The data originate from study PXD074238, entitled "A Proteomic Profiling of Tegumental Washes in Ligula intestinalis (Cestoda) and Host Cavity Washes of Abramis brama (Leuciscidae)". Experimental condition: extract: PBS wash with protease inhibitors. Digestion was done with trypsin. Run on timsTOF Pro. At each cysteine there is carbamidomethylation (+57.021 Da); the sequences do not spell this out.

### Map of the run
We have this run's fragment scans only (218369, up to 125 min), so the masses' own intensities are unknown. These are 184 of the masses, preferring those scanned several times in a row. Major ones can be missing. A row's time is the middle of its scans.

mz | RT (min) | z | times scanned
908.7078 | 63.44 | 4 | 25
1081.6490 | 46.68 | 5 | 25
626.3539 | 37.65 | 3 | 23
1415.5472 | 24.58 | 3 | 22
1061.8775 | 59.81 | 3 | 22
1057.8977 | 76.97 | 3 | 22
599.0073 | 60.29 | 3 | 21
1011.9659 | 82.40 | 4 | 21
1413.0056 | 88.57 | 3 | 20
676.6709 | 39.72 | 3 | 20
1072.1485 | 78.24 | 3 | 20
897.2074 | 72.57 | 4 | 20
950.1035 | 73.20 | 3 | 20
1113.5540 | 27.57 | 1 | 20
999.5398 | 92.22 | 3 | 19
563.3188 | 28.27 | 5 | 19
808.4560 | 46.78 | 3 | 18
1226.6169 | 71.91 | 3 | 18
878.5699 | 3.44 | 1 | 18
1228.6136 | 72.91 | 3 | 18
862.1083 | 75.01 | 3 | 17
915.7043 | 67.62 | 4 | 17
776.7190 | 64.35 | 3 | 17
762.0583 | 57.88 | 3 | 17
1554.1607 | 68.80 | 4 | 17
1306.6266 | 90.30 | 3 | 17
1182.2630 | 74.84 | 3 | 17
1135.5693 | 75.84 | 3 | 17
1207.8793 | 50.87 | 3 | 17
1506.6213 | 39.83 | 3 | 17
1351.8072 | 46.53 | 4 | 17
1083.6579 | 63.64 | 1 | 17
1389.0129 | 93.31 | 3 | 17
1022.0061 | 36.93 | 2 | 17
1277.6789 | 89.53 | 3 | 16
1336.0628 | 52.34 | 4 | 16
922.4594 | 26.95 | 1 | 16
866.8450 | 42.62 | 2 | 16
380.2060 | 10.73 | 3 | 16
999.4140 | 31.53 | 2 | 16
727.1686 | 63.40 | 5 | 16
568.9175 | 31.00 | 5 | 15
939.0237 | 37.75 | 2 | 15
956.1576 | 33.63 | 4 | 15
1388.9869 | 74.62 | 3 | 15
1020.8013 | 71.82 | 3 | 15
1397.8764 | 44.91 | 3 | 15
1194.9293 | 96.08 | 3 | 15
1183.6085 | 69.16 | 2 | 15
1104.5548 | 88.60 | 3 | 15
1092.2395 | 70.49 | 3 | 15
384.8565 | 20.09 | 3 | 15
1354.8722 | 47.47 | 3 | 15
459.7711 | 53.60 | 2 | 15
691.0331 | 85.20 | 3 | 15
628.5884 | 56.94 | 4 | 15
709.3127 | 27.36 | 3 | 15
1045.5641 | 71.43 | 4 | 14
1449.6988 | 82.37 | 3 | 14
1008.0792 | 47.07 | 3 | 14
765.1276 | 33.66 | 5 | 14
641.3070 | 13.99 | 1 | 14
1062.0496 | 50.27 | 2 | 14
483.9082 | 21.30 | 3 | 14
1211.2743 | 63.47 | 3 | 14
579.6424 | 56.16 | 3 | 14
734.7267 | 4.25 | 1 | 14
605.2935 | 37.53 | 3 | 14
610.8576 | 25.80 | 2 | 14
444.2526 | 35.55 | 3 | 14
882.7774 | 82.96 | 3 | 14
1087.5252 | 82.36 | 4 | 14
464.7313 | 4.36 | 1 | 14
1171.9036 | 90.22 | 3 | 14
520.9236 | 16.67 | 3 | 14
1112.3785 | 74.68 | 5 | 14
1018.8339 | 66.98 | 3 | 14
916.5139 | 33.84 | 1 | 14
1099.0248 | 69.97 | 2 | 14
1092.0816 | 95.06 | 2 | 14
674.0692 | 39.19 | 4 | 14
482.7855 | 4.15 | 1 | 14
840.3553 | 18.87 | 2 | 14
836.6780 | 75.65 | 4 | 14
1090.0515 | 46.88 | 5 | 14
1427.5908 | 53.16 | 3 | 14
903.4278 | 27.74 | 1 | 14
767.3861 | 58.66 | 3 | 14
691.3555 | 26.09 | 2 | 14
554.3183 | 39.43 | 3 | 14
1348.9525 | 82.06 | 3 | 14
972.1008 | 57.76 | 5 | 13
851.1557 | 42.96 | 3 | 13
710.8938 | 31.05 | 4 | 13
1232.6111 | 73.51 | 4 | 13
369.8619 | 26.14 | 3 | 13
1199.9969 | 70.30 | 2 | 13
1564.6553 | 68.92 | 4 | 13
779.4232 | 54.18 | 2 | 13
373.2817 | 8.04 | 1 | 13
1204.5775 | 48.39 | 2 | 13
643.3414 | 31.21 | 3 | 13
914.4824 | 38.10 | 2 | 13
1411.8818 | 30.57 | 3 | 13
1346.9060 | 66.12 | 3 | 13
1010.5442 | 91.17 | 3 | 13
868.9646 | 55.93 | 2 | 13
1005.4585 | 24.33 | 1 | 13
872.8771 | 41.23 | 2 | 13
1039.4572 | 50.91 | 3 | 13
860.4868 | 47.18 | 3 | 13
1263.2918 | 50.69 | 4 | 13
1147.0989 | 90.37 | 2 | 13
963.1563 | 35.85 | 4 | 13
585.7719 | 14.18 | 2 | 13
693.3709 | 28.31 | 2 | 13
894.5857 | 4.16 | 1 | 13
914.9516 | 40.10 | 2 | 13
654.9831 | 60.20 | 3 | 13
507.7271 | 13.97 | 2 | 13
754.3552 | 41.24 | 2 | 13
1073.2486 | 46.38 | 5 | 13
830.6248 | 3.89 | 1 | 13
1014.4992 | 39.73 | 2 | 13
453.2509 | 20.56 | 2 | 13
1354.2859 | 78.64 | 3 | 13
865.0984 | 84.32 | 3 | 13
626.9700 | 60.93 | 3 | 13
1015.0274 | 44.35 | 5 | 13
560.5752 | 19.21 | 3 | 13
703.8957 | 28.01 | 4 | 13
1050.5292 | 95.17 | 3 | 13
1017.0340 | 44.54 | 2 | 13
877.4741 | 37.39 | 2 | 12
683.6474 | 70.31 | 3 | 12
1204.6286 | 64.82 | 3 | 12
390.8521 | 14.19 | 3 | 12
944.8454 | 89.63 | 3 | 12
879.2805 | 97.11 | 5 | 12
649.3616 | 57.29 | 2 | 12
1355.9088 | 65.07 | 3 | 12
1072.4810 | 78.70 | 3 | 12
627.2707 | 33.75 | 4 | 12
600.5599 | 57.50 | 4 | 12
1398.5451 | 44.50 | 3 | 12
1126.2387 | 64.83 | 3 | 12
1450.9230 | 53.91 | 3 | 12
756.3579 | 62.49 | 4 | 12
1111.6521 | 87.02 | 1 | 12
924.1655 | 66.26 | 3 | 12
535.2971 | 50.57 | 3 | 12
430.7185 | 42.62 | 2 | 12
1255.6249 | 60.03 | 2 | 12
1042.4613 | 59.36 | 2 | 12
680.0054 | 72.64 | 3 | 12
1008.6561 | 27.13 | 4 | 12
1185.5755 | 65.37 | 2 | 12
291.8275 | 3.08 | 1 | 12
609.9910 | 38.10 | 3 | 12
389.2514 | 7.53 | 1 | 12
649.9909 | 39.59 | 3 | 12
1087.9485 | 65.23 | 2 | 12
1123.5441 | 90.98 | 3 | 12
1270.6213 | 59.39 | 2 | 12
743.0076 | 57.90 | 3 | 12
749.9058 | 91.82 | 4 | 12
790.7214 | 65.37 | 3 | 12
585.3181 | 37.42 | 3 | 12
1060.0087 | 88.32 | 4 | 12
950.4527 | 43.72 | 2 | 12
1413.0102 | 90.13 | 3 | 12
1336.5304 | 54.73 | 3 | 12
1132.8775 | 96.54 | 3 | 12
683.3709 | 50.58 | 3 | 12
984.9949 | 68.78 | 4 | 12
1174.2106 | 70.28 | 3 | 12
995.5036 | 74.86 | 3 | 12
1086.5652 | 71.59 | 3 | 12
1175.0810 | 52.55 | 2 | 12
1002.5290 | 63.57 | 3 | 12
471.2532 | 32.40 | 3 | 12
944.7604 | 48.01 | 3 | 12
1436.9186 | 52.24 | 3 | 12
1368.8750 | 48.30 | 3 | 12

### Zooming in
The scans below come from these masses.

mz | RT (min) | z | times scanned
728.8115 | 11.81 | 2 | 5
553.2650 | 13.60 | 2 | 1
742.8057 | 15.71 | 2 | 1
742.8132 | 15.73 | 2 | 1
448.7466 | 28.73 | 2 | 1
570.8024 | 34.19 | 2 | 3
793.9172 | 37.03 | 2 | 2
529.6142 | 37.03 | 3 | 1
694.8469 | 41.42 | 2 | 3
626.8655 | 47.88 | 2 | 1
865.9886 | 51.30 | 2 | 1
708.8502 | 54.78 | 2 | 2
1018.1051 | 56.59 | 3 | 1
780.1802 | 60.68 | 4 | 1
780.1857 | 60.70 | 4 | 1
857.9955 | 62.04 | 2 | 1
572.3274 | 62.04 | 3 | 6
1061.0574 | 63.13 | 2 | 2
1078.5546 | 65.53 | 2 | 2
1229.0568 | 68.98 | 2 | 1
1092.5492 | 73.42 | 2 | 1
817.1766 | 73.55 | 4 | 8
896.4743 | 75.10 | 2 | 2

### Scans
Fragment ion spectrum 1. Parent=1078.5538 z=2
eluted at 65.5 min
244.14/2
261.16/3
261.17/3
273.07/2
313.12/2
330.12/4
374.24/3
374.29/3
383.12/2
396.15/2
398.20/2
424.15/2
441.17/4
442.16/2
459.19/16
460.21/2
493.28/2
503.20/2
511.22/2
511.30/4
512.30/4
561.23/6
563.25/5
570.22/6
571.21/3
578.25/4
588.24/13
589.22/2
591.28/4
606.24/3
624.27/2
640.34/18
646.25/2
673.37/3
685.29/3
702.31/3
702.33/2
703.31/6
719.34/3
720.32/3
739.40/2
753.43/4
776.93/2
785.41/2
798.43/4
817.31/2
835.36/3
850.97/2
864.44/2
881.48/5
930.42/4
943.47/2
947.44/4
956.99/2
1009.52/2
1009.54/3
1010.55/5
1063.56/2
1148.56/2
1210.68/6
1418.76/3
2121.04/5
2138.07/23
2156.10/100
Peptide candidates:
- NENTFLDLTVQQIEHLNK - almost certain, 99%
Marked peaks: [(261.16, "y2"), (374.24, "y3"), (441.17, "b4-H2O"), (442.16, "b4-NH3"), (459.19, "b4"), (493.28, "internal IEHL"), (511.30, "y4"), (578.25, "a5"), (588.24, "b5-H2O"), (589.22, "b5-NH3"), (606.24, "b5"), (640.34, "y5"), (702.31, "b6-NH3"), (719.34, "b6"), (753.43, "y6"), (864.44, "y7-NH3"), (881.48, "y7"), (930.42, "b8-NH3"), (947.44, "b8"), (956.99, "y16++"), (1009.54, "y8"), (2156.10, "parent")]

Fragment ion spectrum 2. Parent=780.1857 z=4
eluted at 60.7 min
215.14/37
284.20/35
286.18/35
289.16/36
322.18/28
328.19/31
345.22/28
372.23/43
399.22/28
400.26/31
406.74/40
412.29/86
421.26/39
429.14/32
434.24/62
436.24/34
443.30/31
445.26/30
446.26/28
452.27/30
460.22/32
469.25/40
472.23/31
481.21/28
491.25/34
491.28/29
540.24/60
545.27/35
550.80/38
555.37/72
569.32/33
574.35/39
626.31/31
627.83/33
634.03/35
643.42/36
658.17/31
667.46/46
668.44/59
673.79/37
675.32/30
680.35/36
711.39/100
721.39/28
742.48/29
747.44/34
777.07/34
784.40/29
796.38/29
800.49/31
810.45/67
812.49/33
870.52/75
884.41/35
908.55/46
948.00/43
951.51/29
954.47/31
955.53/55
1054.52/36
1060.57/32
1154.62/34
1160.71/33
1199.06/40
Peptide candidates:
- KGLIAAICAGPTALLAHGIAYGSTVTTHPGAK - highly likely, 90%
Marked peaks: [(286.18, "internal TAL"), (372.23, "y4"), (412.29, "b4"), (491.25, "y10-NH3++"), (634.03, "b20+++"), (667.46, "b7"), (711.39, "y7"), (721.39, "y15-H2O++"), (810.45, "y8"), (955.53, "b10"), (1060.57, "b22++"), (1154.62, "b24++")]

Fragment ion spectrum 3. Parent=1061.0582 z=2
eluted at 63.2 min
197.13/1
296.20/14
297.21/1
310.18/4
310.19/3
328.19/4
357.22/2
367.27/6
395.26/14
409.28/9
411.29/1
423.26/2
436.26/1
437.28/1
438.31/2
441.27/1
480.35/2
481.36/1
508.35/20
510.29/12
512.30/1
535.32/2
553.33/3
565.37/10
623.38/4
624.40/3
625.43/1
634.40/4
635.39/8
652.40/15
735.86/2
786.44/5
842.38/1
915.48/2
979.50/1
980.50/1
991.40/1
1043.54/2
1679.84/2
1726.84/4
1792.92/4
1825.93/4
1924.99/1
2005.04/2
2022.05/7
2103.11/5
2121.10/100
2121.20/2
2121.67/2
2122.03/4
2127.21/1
Peptide candidates:
- VPVVLGSPDDVKEYISIYK - highly likely, 90%
Marked peaks: [(197.13, "b2"), (296.20, "b3"), (310.18, "y2"), (367.27, "a4"), (395.26, "b4"), (409.28, "internal PVVL"), (423.26, "y3"), (508.35, "b5"), (510.29, "y4"), (553.33, "internal PVVLGS"), (565.37, "b6"), (623.38, "y5"), (624.40, "a7"), (634.40, "b7-H2O"), (652.40, "b7"), (786.44, "y6"), (915.48, "y7"), (979.50, "b10"), (980.50, "b10 iso1"), (1825.93, "y16"), (2005.04, "y18-NH3"), (2022.05, "y18")]

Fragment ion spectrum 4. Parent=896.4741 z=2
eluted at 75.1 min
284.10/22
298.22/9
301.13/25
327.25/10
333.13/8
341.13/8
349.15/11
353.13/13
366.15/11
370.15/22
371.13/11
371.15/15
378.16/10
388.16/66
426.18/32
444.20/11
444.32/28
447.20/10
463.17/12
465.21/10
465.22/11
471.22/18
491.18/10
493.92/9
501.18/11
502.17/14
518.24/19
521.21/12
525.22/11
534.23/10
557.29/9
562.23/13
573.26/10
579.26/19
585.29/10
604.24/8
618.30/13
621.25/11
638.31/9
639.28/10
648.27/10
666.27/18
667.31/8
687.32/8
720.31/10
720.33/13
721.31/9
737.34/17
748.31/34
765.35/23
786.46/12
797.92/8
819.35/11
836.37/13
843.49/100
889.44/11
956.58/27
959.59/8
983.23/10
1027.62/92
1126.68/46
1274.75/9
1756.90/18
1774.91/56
Peptide candidates:
- WNSMFVALGNDIALIK - almost certain, 99%
Marked peaks: [(284.10, "b2-NH3"), (301.13, "b2"), (366.15, "internal SMF"), (370.15, "b3-H2O"), (371.13, "b3-NH3"), (388.16, "b3"), (444.32, "y4"), (502.17, "b4-NH3"), (648.27, "b5-H2O"), (666.27, "b5"), (737.34, "a6"), (748.31, "b6-NH3"), (765.35, "b6"), (786.46, "y7"), (819.35, "b7-NH3"), (836.37, "b7"), (843.49, "y8"), (956.58, "y9"), (1027.62, "y10"), (1126.68, "y11")]

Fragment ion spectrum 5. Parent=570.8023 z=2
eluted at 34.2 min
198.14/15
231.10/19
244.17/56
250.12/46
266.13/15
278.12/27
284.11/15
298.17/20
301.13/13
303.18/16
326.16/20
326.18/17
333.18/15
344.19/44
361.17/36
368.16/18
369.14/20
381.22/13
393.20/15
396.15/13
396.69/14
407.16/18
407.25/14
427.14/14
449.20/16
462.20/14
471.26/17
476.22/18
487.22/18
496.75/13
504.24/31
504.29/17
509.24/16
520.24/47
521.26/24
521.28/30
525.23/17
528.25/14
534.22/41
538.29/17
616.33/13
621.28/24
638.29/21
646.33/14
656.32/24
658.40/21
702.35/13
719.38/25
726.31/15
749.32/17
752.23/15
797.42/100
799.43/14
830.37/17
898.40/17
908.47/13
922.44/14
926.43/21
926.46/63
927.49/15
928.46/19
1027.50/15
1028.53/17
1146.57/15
Peptide candidates:
- LTELYNYPK - highly likely, 95%
Marked peaks: [(244.17, "y2"), (344.19, "b3"), (504.24, "y4-NH3"), (521.28, "y4"), (797.42, "y6"), (908.47, "y7-H2O"), (926.46, "y7"), (1027.50, "y8")]

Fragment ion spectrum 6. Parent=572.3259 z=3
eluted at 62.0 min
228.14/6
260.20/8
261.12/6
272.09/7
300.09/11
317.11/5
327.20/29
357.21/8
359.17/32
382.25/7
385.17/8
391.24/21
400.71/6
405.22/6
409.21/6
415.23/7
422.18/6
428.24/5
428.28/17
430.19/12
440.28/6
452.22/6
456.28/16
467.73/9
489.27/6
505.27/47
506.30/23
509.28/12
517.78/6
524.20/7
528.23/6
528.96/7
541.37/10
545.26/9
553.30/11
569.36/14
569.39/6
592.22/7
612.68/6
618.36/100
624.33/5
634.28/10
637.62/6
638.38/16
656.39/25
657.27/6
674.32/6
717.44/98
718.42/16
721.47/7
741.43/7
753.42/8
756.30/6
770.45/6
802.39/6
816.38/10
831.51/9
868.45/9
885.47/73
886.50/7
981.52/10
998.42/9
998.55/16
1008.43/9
Peptide candidates:
- KLDVLSNDLVINMIK - almost certain, 99%
Marked peaks: [(260.20, "y2"), (327.20, "internal VIN"), (357.21, "b3"), (359.17, "internal INM"), (391.24, "y3"), (428.28, "a4"), (430.19, "internal LSND"), (440.28, "internal LVIN"), (456.28, "b4"), (505.27, "y4"), (541.37, "a5"), (569.36, "b5"), (618.36, "y5"), (638.38, "b6-H2O"), (656.39, "b6"), (717.44, "y6"), (753.42, "b7-NH3"), (770.45, "b7"), (868.45, "b8-NH3"), (885.47, "b8"), (981.52, "b9-NH3"), (998.55, "b9")]

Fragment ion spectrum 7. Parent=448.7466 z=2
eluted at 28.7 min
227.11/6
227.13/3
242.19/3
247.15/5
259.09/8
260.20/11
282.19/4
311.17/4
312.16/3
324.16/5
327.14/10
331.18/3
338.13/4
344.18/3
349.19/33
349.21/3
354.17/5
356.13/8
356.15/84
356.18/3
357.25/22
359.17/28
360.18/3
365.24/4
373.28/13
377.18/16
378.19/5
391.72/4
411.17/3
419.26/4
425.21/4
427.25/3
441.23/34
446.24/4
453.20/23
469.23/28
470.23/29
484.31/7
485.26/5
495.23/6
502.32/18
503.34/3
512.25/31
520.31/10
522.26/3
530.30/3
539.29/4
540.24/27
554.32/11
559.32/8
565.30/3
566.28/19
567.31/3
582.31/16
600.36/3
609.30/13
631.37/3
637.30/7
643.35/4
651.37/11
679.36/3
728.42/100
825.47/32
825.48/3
Peptide candidates:
- [Formyl]-GKYYPLK - more likely than not, 80%
Marked peaks: [(260.20, "y2"), (349.19, "a3"), (357.25, "y3"), (359.17, "b3-H2O"), (377.18, "b3"), (512.25, "a4"), (520.31, "y4"), (540.24, "b4"), (609.30, "a5"), (637.30, "b5")]

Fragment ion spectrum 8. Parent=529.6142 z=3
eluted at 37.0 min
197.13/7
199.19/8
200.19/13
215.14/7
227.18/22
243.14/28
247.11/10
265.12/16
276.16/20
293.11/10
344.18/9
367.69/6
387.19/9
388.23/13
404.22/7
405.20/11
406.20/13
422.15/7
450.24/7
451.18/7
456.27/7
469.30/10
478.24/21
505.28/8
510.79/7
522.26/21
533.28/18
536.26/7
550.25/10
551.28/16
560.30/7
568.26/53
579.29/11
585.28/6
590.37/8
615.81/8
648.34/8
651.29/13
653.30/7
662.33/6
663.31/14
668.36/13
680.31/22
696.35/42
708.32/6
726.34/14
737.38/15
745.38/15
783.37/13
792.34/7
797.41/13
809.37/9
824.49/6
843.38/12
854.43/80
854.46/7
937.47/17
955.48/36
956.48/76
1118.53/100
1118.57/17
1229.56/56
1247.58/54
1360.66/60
Peptide candidates:
- LLLEYTGTKYEEK - almost certain, 99%
Marked peaks: [(227.18, "b2"), (243.14, "internal LE"), (265.12, "internal YT"), (276.16, "y2"), (293.11, "internal EY"), (387.19, "y3-H2O"), (405.20, "y3"), (406.20, "internal LEY"), (422.15, "internal YEE"), (450.24, "internal GTKY"), (469.30, "b4"), (478.24, "y8++"), (522.26, "internal TKYE"), (550.25, "y4-H2O"), (568.26, "y4"), (696.35, "y5"), (737.38, "y12++"), (797.41, "y6"), (854.43, "y7"), (937.47, "y8-H2O"), (955.48, "y8"), (1118.53, "y9"), (1229.56, "y10-H2O"), (1247.58, "y10"), (1360.66, "y11")]

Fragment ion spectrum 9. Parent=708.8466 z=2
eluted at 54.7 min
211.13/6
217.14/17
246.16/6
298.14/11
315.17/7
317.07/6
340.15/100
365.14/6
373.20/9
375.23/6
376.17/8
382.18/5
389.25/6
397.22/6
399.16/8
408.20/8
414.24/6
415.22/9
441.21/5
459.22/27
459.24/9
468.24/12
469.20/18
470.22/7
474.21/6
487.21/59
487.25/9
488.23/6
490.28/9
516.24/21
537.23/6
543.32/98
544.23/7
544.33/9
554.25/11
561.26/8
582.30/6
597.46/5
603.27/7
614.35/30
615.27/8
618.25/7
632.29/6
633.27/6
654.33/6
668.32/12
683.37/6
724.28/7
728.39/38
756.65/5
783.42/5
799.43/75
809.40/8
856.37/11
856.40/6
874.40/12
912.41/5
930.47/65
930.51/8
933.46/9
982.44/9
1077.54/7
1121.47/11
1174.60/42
Peptide candidates:
- [Formyl]-VDPFMANAPAEVK - highly likely, 90%
Marked peaks: [(298.14, "internal PAE"), (340.15, "b3"), (459.22, "a4"), (487.21, "b4"), (543.32, "y5"), (614.35, "y6"), (632.29, "internal PFMANA"), (728.39, "y7"), (799.43, "y8"), (856.37, "b8-H2O"), (930.47, "y9"), (1077.54, "y10"), (1174.60, "y11")]

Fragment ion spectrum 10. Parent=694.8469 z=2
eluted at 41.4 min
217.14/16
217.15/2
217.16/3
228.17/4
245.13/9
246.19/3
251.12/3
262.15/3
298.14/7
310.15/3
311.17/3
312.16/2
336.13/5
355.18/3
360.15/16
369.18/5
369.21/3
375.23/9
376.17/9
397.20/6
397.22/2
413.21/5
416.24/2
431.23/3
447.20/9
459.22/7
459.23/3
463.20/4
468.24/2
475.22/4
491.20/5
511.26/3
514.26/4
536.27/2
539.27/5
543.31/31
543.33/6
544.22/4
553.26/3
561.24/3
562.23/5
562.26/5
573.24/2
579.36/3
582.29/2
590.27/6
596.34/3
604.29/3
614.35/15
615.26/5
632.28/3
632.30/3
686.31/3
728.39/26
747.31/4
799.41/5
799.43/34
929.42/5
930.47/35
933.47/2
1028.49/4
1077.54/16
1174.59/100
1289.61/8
Against scan 9, the neutral mass is about 28.00 Da lighter. The peaks in common include that scan's y5, y6, y7, y8, y9, y10 and y11. Moved by the same mass: that scan's b3 to 312.16, b4 to 459.22.
Peptide candidates:
- VDPFMANAPAEVK - almost certain, 99%
Marked peaks: [(228.17, "y2-H2O"), (298.14, "internal PAE"), (312.16, "b3"), (360.15, "internal DPF"), (375.23, "y3"), (431.23, "a4"), (447.20, "internal PFMA"), (459.22, "b4"), (491.20, "internal DPFM"), (539.27, "y10++"), (543.31, "y5"), (561.24, "internal PFMAN"), (590.27, "b5"), (596.34, "y6-H2O"), (614.35, "y6"), (632.28, "internal PFMANA"), (728.39, "y7"), (799.43, "y8"), (930.47, "y9"), (1077.54, "y10"), (1174.59, "y11"), (1289.61, "y12")]

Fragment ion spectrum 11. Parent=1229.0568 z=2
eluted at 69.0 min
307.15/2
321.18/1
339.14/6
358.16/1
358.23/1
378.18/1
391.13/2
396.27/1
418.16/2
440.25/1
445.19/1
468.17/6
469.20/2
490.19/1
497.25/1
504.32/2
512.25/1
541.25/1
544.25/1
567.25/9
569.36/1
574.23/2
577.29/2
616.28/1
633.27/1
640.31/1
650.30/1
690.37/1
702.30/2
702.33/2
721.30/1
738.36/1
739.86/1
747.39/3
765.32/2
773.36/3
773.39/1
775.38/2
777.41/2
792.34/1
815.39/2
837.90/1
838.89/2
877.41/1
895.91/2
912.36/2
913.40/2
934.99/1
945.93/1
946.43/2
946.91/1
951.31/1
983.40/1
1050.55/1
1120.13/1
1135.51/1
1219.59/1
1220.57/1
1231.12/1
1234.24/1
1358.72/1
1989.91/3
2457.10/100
Peptide candidates:
- [Formyl]-YFEVTDEAPYVHYLSMYSSK - about even, 40%
Marked peaks: [(321.18, "y3"), (339.14, "b2"), (468.17, "b3"), (567.25, "b4"), (702.30, "y6"), (765.32, "b6-H2O"), (773.36, "y13++"), (815.39, "y7"), (837.90, "y14++"), (912.36, "b7"), (945.93, "y16++"), (946.43, "y16++ iso1"), (983.40, "b8"), (1989.91, "y17"), (2457.10, "parent")]

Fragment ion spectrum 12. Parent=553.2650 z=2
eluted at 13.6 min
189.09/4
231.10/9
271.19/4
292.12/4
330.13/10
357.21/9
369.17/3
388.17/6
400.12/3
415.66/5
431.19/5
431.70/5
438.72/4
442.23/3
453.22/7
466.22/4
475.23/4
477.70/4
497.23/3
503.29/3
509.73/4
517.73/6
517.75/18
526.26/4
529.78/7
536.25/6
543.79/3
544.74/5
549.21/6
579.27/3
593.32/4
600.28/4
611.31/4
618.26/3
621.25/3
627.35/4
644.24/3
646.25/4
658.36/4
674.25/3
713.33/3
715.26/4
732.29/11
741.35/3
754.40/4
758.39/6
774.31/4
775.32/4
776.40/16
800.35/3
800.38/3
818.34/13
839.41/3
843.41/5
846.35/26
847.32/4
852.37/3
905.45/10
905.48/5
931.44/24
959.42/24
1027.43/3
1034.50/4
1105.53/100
Peptide candidates:
- AEEMRDNIK - highly likely, 90%
Marked peaks: [(330.13, "b3"), (357.21, "y3-NH3"), (453.22, "y7++"), (517.75, "y8++"), (627.35, "y5-H2O"), (715.26, "b6-NH3"), (732.29, "b6"), (758.39, "y6-H2O"), (776.40, "y6"), (818.34, "a7"), (846.35, "b7"), (905.45, "y7"), (959.42, "b8"), (1034.50, "y8"), (1105.53, "parent")]

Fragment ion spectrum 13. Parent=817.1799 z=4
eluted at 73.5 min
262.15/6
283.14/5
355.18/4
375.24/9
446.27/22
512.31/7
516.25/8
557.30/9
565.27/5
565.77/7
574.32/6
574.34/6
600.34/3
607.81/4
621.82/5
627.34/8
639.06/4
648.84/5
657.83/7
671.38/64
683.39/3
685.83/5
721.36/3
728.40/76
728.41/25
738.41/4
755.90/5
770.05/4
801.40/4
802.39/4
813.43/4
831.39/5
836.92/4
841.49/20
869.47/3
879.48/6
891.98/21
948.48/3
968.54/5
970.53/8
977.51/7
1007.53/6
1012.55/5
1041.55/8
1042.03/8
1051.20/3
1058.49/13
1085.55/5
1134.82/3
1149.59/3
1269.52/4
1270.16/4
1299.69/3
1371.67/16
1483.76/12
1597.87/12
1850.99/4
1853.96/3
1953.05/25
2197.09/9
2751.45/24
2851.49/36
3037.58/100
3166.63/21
Peptide candidates: no peptide assigned

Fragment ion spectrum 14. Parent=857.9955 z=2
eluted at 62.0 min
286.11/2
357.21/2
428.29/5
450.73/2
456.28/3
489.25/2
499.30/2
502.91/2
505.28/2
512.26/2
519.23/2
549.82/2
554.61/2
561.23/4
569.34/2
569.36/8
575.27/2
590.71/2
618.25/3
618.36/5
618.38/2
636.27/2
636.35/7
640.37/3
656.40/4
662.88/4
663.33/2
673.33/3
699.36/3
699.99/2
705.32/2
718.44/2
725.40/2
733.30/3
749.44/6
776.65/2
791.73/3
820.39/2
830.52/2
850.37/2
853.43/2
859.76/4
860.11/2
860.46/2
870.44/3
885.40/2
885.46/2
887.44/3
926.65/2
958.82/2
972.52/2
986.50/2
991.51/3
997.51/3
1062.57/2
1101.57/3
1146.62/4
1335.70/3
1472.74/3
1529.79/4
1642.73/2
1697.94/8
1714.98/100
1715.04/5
Same neutral mass as scan 6, in a different charge state and at about the same time. Shared peaks include scan 6's b3, b4, b5, b6, b8, y4 and y5.
Peptide candidates:
- KLDVLSNDLVINMIK - highly likely, 90%
Marked peaks: [(357.21, "b3"), (428.29, "a4"), (456.28, "b4"), (505.28, "y4"), (569.36, "b5"), (618.36, "y5"), (656.40, "b6"), (662.88, "b12++"), (830.52, "y7"), (885.46, "b8"), (1146.62, "y10"), (1714.98, "parent")]

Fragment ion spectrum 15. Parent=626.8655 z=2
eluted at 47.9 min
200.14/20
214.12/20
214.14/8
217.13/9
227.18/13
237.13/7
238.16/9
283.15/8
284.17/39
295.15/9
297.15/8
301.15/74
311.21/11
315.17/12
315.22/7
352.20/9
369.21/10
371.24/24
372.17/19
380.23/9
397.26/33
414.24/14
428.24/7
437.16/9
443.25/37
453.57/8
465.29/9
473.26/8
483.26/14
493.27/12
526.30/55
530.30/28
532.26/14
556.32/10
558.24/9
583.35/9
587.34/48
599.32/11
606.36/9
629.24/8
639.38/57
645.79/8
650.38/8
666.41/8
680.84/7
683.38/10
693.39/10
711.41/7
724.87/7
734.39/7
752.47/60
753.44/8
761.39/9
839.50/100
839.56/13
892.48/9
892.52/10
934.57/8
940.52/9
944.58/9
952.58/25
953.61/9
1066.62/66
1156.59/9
Peptide candidates:
- SVNLSLLELHK - almost certain, 99%
Marked peaks: [(284.17, "y2"), (301.15, "b3"), (380.23, "y3-NH3"), (397.26, "y3"), (414.24, "b4"), (443.25, "internal SLLE"), (483.26, "b5-H2O"), (493.27, "internal LELH"), (526.30, "y4"), (583.35, "y10++"), (639.38, "y5"), (752.47, "y6"), (839.50, "y7"), (934.57, "y8-H2O"), (952.58, "y8"), (1066.62, "y9")]

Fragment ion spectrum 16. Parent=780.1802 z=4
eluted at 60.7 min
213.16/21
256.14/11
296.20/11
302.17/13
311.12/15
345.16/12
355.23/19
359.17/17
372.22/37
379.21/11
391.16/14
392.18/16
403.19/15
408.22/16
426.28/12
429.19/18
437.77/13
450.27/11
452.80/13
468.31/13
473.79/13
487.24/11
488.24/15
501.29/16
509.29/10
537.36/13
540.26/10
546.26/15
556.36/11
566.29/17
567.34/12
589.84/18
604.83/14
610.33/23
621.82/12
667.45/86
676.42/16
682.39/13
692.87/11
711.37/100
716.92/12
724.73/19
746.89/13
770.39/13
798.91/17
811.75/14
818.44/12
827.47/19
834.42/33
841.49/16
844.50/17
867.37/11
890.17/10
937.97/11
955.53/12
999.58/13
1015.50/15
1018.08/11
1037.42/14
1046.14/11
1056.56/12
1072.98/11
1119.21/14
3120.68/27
The same precursor as scan 2 and at about the same time. Recurring here: that scan's b7, b10, y4 and y7.
Peptide candidates:
- KGLIAAICAGPTALLAHGIAYGSTVTTHPGAK - highly likely, 90%
Marked peaks: [(345.16, "internal AIC"), (372.22, "y4"), (379.21, "internal LAHG"), (509.29, "y5"), (567.34, "internal PTALLA"), (610.33, "y6"), (667.45, "b7"), (692.87, "y14-H2O++"), (711.37, "y7"), (716.92, "b15-H2O++"), (798.91, "y16++"), (827.47, "b8"), (834.42, "y17++"), (955.53, "b10")]

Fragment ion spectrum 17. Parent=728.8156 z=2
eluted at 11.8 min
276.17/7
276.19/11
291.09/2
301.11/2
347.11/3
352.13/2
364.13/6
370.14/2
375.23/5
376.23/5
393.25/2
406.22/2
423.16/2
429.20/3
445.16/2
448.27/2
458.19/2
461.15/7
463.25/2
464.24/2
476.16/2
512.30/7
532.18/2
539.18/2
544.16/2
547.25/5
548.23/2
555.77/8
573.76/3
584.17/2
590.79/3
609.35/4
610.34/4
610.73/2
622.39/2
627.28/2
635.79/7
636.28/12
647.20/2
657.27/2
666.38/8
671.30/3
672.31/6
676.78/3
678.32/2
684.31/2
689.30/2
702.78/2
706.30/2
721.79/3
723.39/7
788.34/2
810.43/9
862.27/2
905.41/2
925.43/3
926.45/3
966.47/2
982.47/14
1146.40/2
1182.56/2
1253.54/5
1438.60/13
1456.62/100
Peptide candidates:
- DACQGDSGGPHVTR - almost certain, 99%
Marked peaks: [(276.17, "y2"), (375.23, "y3"), (512.30, "y4"), (532.18, "b5"), (547.25, "y11-NH3++"), (555.77, "y11++"), (609.35, "y5"), (627.28, "y12-NH3++"), (635.79, "y12++"), (647.20, "b6"), (666.38, "y6"), (671.30, "y13++"), (723.39, "y7"), (810.43, "y8"), (925.43, "y9"), (982.47, "y10"), (1253.54, "y12-NH3"), (1456.62, "parent")]

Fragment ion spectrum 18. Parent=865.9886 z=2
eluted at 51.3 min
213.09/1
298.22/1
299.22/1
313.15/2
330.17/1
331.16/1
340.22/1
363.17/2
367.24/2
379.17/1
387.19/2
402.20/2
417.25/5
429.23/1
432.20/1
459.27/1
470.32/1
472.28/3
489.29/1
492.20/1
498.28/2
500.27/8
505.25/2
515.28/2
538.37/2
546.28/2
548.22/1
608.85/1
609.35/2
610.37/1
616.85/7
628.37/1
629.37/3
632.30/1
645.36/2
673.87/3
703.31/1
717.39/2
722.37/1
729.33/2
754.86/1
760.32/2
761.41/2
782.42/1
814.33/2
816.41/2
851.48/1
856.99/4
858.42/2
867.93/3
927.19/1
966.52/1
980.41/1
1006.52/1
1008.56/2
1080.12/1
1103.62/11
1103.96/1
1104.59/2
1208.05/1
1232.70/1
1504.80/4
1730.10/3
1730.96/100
Peptide candidates:
- ILASDKPYILAEELR - highly likely, 90%
Marked peaks: [(367.24, "b4-H2O"), (417.25, "y3"), (628.37, "b6"), (673.87, "y11++"), (717.39, "y12++"), (856.99, "parent-H2O++"), (1103.62, "y9"), (1504.80, "y13"), (1730.96, "parent")]

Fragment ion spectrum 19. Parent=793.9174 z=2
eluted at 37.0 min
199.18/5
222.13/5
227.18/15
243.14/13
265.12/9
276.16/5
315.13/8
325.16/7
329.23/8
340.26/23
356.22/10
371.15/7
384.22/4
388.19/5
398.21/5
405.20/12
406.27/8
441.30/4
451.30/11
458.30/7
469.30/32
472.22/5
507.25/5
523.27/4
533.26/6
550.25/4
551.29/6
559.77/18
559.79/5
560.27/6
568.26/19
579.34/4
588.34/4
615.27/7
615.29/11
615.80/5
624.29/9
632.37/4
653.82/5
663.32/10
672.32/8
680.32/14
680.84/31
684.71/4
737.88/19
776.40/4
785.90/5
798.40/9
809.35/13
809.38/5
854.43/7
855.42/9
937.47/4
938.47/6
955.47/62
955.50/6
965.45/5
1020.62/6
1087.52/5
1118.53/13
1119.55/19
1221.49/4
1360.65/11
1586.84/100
Same neutral mass as scan 8, in a different charge state and at about the same time. Shared peaks include scan 8's b4, y2, y3, y4, y7, y8, y9 and y11.
Peptide candidates:
- LLLEYTGTKYEEK - almost certain, 99%
Marked peaks: [(265.12, "internal YT"), (276.16, "y2"), (340.26, "b3"), (356.22, "internal LLE"), (405.20, "y3"), (451.30, "b4-H2O"), (469.30, "b4"), (550.25, "y4-H2O"), (559.77, "y9++"), (568.26, "y4"), (615.29, "y10-H2O++"), (624.29, "y10++"), (632.37, "b5"), (672.32, "y11-NH3++"), (680.84, "y11++"), (854.43, "y7"), (937.47, "y8-H2O"), (955.47, "y8"), (1118.53, "y9"), (1360.65, "y11"), (1586.84, "parent")]

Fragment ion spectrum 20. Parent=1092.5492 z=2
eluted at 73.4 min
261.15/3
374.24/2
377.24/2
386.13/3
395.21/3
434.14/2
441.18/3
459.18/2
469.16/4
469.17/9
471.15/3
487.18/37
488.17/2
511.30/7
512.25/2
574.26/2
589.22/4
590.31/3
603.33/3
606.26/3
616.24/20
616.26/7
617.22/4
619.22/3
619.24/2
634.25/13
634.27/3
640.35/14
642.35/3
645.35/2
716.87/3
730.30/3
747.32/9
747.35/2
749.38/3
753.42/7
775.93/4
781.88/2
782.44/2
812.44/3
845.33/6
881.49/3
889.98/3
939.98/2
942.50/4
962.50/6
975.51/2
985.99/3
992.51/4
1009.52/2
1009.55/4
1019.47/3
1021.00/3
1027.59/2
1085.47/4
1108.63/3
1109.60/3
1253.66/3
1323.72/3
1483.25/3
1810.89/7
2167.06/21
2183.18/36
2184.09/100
Compared with scan 1, the neutral mass is about 27.99 Da heavier. Recurring here: scan 1's y2, y3, y4, y5, y6, y7 and y8. Moved by the same mass: that scan's b4 to 487.18, b5 to 634.25, b6 to 747.32.
Peptide candidates:
- [Formyl]-NENTFLDLTVQQIEHLNK - highly likely, 90%
Marked peaks: [(261.15, "y2"), (374.24, "y3"), (386.13, "b3"), (459.18, "a4"), (469.17, "b4-H2O"), (487.18, "b4"), (511.30, "y4"), (606.26, "a5"), (616.24, "b5-H2O"), (617.22, "b5-NH3"), (634.25, "b5"), (640.35, "y5"), (730.30, "b6-NH3"), (747.32, "b6"), (753.42, "y6"), (775.93, "y13++"), (845.33, "b7-NH3"), (881.49, "y7"), (992.51, "y8-NH3"), (1009.55, "y8"), (1108.63, "y9"), (1810.89, "b15"), (2184.09, "parent")]

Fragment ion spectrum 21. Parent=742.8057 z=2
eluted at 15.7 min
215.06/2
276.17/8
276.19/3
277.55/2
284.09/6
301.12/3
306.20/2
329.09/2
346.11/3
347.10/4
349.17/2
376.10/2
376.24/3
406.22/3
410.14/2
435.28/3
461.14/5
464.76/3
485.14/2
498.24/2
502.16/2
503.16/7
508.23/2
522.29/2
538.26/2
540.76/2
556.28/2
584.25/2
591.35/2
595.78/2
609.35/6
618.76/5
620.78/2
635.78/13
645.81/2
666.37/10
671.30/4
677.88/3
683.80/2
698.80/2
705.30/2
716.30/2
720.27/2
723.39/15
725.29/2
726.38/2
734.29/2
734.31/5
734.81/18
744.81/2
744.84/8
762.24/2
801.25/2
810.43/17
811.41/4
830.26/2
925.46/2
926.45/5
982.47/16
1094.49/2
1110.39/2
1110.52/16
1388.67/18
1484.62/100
Against scan 17, the neutral mass is about 27.98 Da heavier. Recurring here: scan 17's y2, y5, y6, y7, y8, y10, y12++ and y13++.
Peptide candidates:
- [Formyl]-DACQGDSGGPHVTR - highly likely, 85%
Marked peaks: [(276.17, "y2"), (347.10, "a3"), (461.14, "internal CQGD"), (485.14, "b4-H2O"), (503.16, "b4"), (591.35, "y5-H2O"), (609.35, "y5"), (635.78, "y12++"), (666.37, "y6"), (671.30, "y13++"), (723.39, "y7"), (734.31, "parent-NH3++"), (762.24, "b7"), (801.25, "b8-H2O"), (810.43, "y8"), (925.46, "y9"), (982.47, "y10"), (1110.39, "b11"), (1110.52, "y11"), (1484.62, "parent")]

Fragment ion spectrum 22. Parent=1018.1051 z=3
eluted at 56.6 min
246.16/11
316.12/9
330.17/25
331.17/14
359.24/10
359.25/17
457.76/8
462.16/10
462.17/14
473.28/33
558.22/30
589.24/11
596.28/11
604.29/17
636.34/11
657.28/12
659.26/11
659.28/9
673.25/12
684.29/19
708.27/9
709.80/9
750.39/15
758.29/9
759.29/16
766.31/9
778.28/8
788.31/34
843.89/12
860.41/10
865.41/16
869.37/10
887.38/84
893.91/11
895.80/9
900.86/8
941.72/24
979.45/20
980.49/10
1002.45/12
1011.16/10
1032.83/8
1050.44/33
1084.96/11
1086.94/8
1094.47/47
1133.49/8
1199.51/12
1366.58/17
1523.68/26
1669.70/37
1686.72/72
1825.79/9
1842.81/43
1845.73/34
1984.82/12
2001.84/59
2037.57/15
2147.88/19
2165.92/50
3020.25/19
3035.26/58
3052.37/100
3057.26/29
Peptide candidates:
- TLDPDDM[Oxidation]VYCGVYDNALDNDNYNLAR - highly likely, 90%
Marked peaks: [(246.16, "y2"), (330.17, "b3"), (359.24, "y3"), (473.28, "y4"), (604.29, "y10++"), (636.34, "y5"), (657.28, "b6"), (750.39, "y6"), (865.41, "y7"), (979.45, "y8"), (1094.47, "y9"), (1845.73, "b16")]

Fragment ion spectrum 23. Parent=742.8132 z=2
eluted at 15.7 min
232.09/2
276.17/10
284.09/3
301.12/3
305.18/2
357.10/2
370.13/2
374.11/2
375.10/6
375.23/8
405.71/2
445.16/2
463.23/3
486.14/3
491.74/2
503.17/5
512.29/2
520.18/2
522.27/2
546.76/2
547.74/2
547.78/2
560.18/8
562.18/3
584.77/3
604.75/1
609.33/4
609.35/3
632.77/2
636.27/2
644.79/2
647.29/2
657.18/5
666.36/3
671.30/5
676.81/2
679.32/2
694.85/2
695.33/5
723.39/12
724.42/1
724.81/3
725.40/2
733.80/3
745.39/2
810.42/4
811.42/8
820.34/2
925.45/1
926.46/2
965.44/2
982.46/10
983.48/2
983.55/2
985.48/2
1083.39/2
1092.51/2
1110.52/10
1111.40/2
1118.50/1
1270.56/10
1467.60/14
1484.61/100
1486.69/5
The same precursor as scan 21 and at about the same time. Shared peaks include that scan's y5, y6, y7, y8, y9, y10, y11 and y13++.
Peptide candidates:
- [Formyl]-DACQGDSGGPHVTR - highly likely, 90%
Marked peaks: [(276.17, "y2"), (375.10, "b3"), (375.23, "y3"), (405.71, "y8++"), (463.23, "y9++"), (491.74, "y10++"), (512.29, "y4"), (546.76, "y11-H2O++"), (560.18, "b5"), (609.35, "y5"), (657.18, "b6-H2O"), (666.36, "y6"), (671.30, "y13++"), (723.39, "y7"), (733.80, "parent-H2O++"), (810.42, "y8"), (925.45, "y9"), (965.44, "y10-NH3"), (982.46, "y10"), (1092.51, "y11-H2O"), (1110.52, "y11"), (1270.56, "y12"), (1484.61, "parent")]

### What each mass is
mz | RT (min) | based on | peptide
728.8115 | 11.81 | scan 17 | DACQGDSGGPHVTR
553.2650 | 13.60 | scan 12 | AEEMRDNIK
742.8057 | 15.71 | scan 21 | [Formyl]-DACQGDSGGPHVTR
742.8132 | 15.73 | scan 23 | [Formyl]-DACQGDSGGPHVTR
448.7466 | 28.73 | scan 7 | [Formyl]-GKYYPLK (uncertain)
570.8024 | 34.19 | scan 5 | LTELYNYPK
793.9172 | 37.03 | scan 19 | LLLEYTGTKYEEK
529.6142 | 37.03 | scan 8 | LLLEYTGTKYEEK
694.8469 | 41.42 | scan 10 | VDPFMANAPAEVK
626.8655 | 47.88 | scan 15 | SVNLSLLELHK
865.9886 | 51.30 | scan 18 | ILASDKPYILAEELR
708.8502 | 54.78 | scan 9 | [Formyl]-VDPFMANAPAEVK
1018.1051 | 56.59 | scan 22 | TLDPDDM[Oxidation]VYCGVYDNALDNDNYNLAR
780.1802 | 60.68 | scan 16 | KGLIAAICAGPTALLAHGIAYGSTVTTHPGAK
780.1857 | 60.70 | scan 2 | KGLIAAICAGPTALLAHGIAYGSTVTTHPGAK
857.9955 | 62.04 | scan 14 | KLDVLSNDLVINMIK
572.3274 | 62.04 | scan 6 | KLDVLSNDLVINMIK
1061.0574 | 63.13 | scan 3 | VPVVLGSPDDVKEYISIYK
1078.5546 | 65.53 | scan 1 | NENTFLDLTVQQIEHLNK
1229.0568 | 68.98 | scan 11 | [Formyl]-YFEVTDEAPYVHYLSMYSSK (only a guess)
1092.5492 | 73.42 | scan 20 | [Formyl]-NENTFLDLTVQQIEHLNK
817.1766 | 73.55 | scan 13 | unknown
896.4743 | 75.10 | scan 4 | WNSMFVALGNDIALIK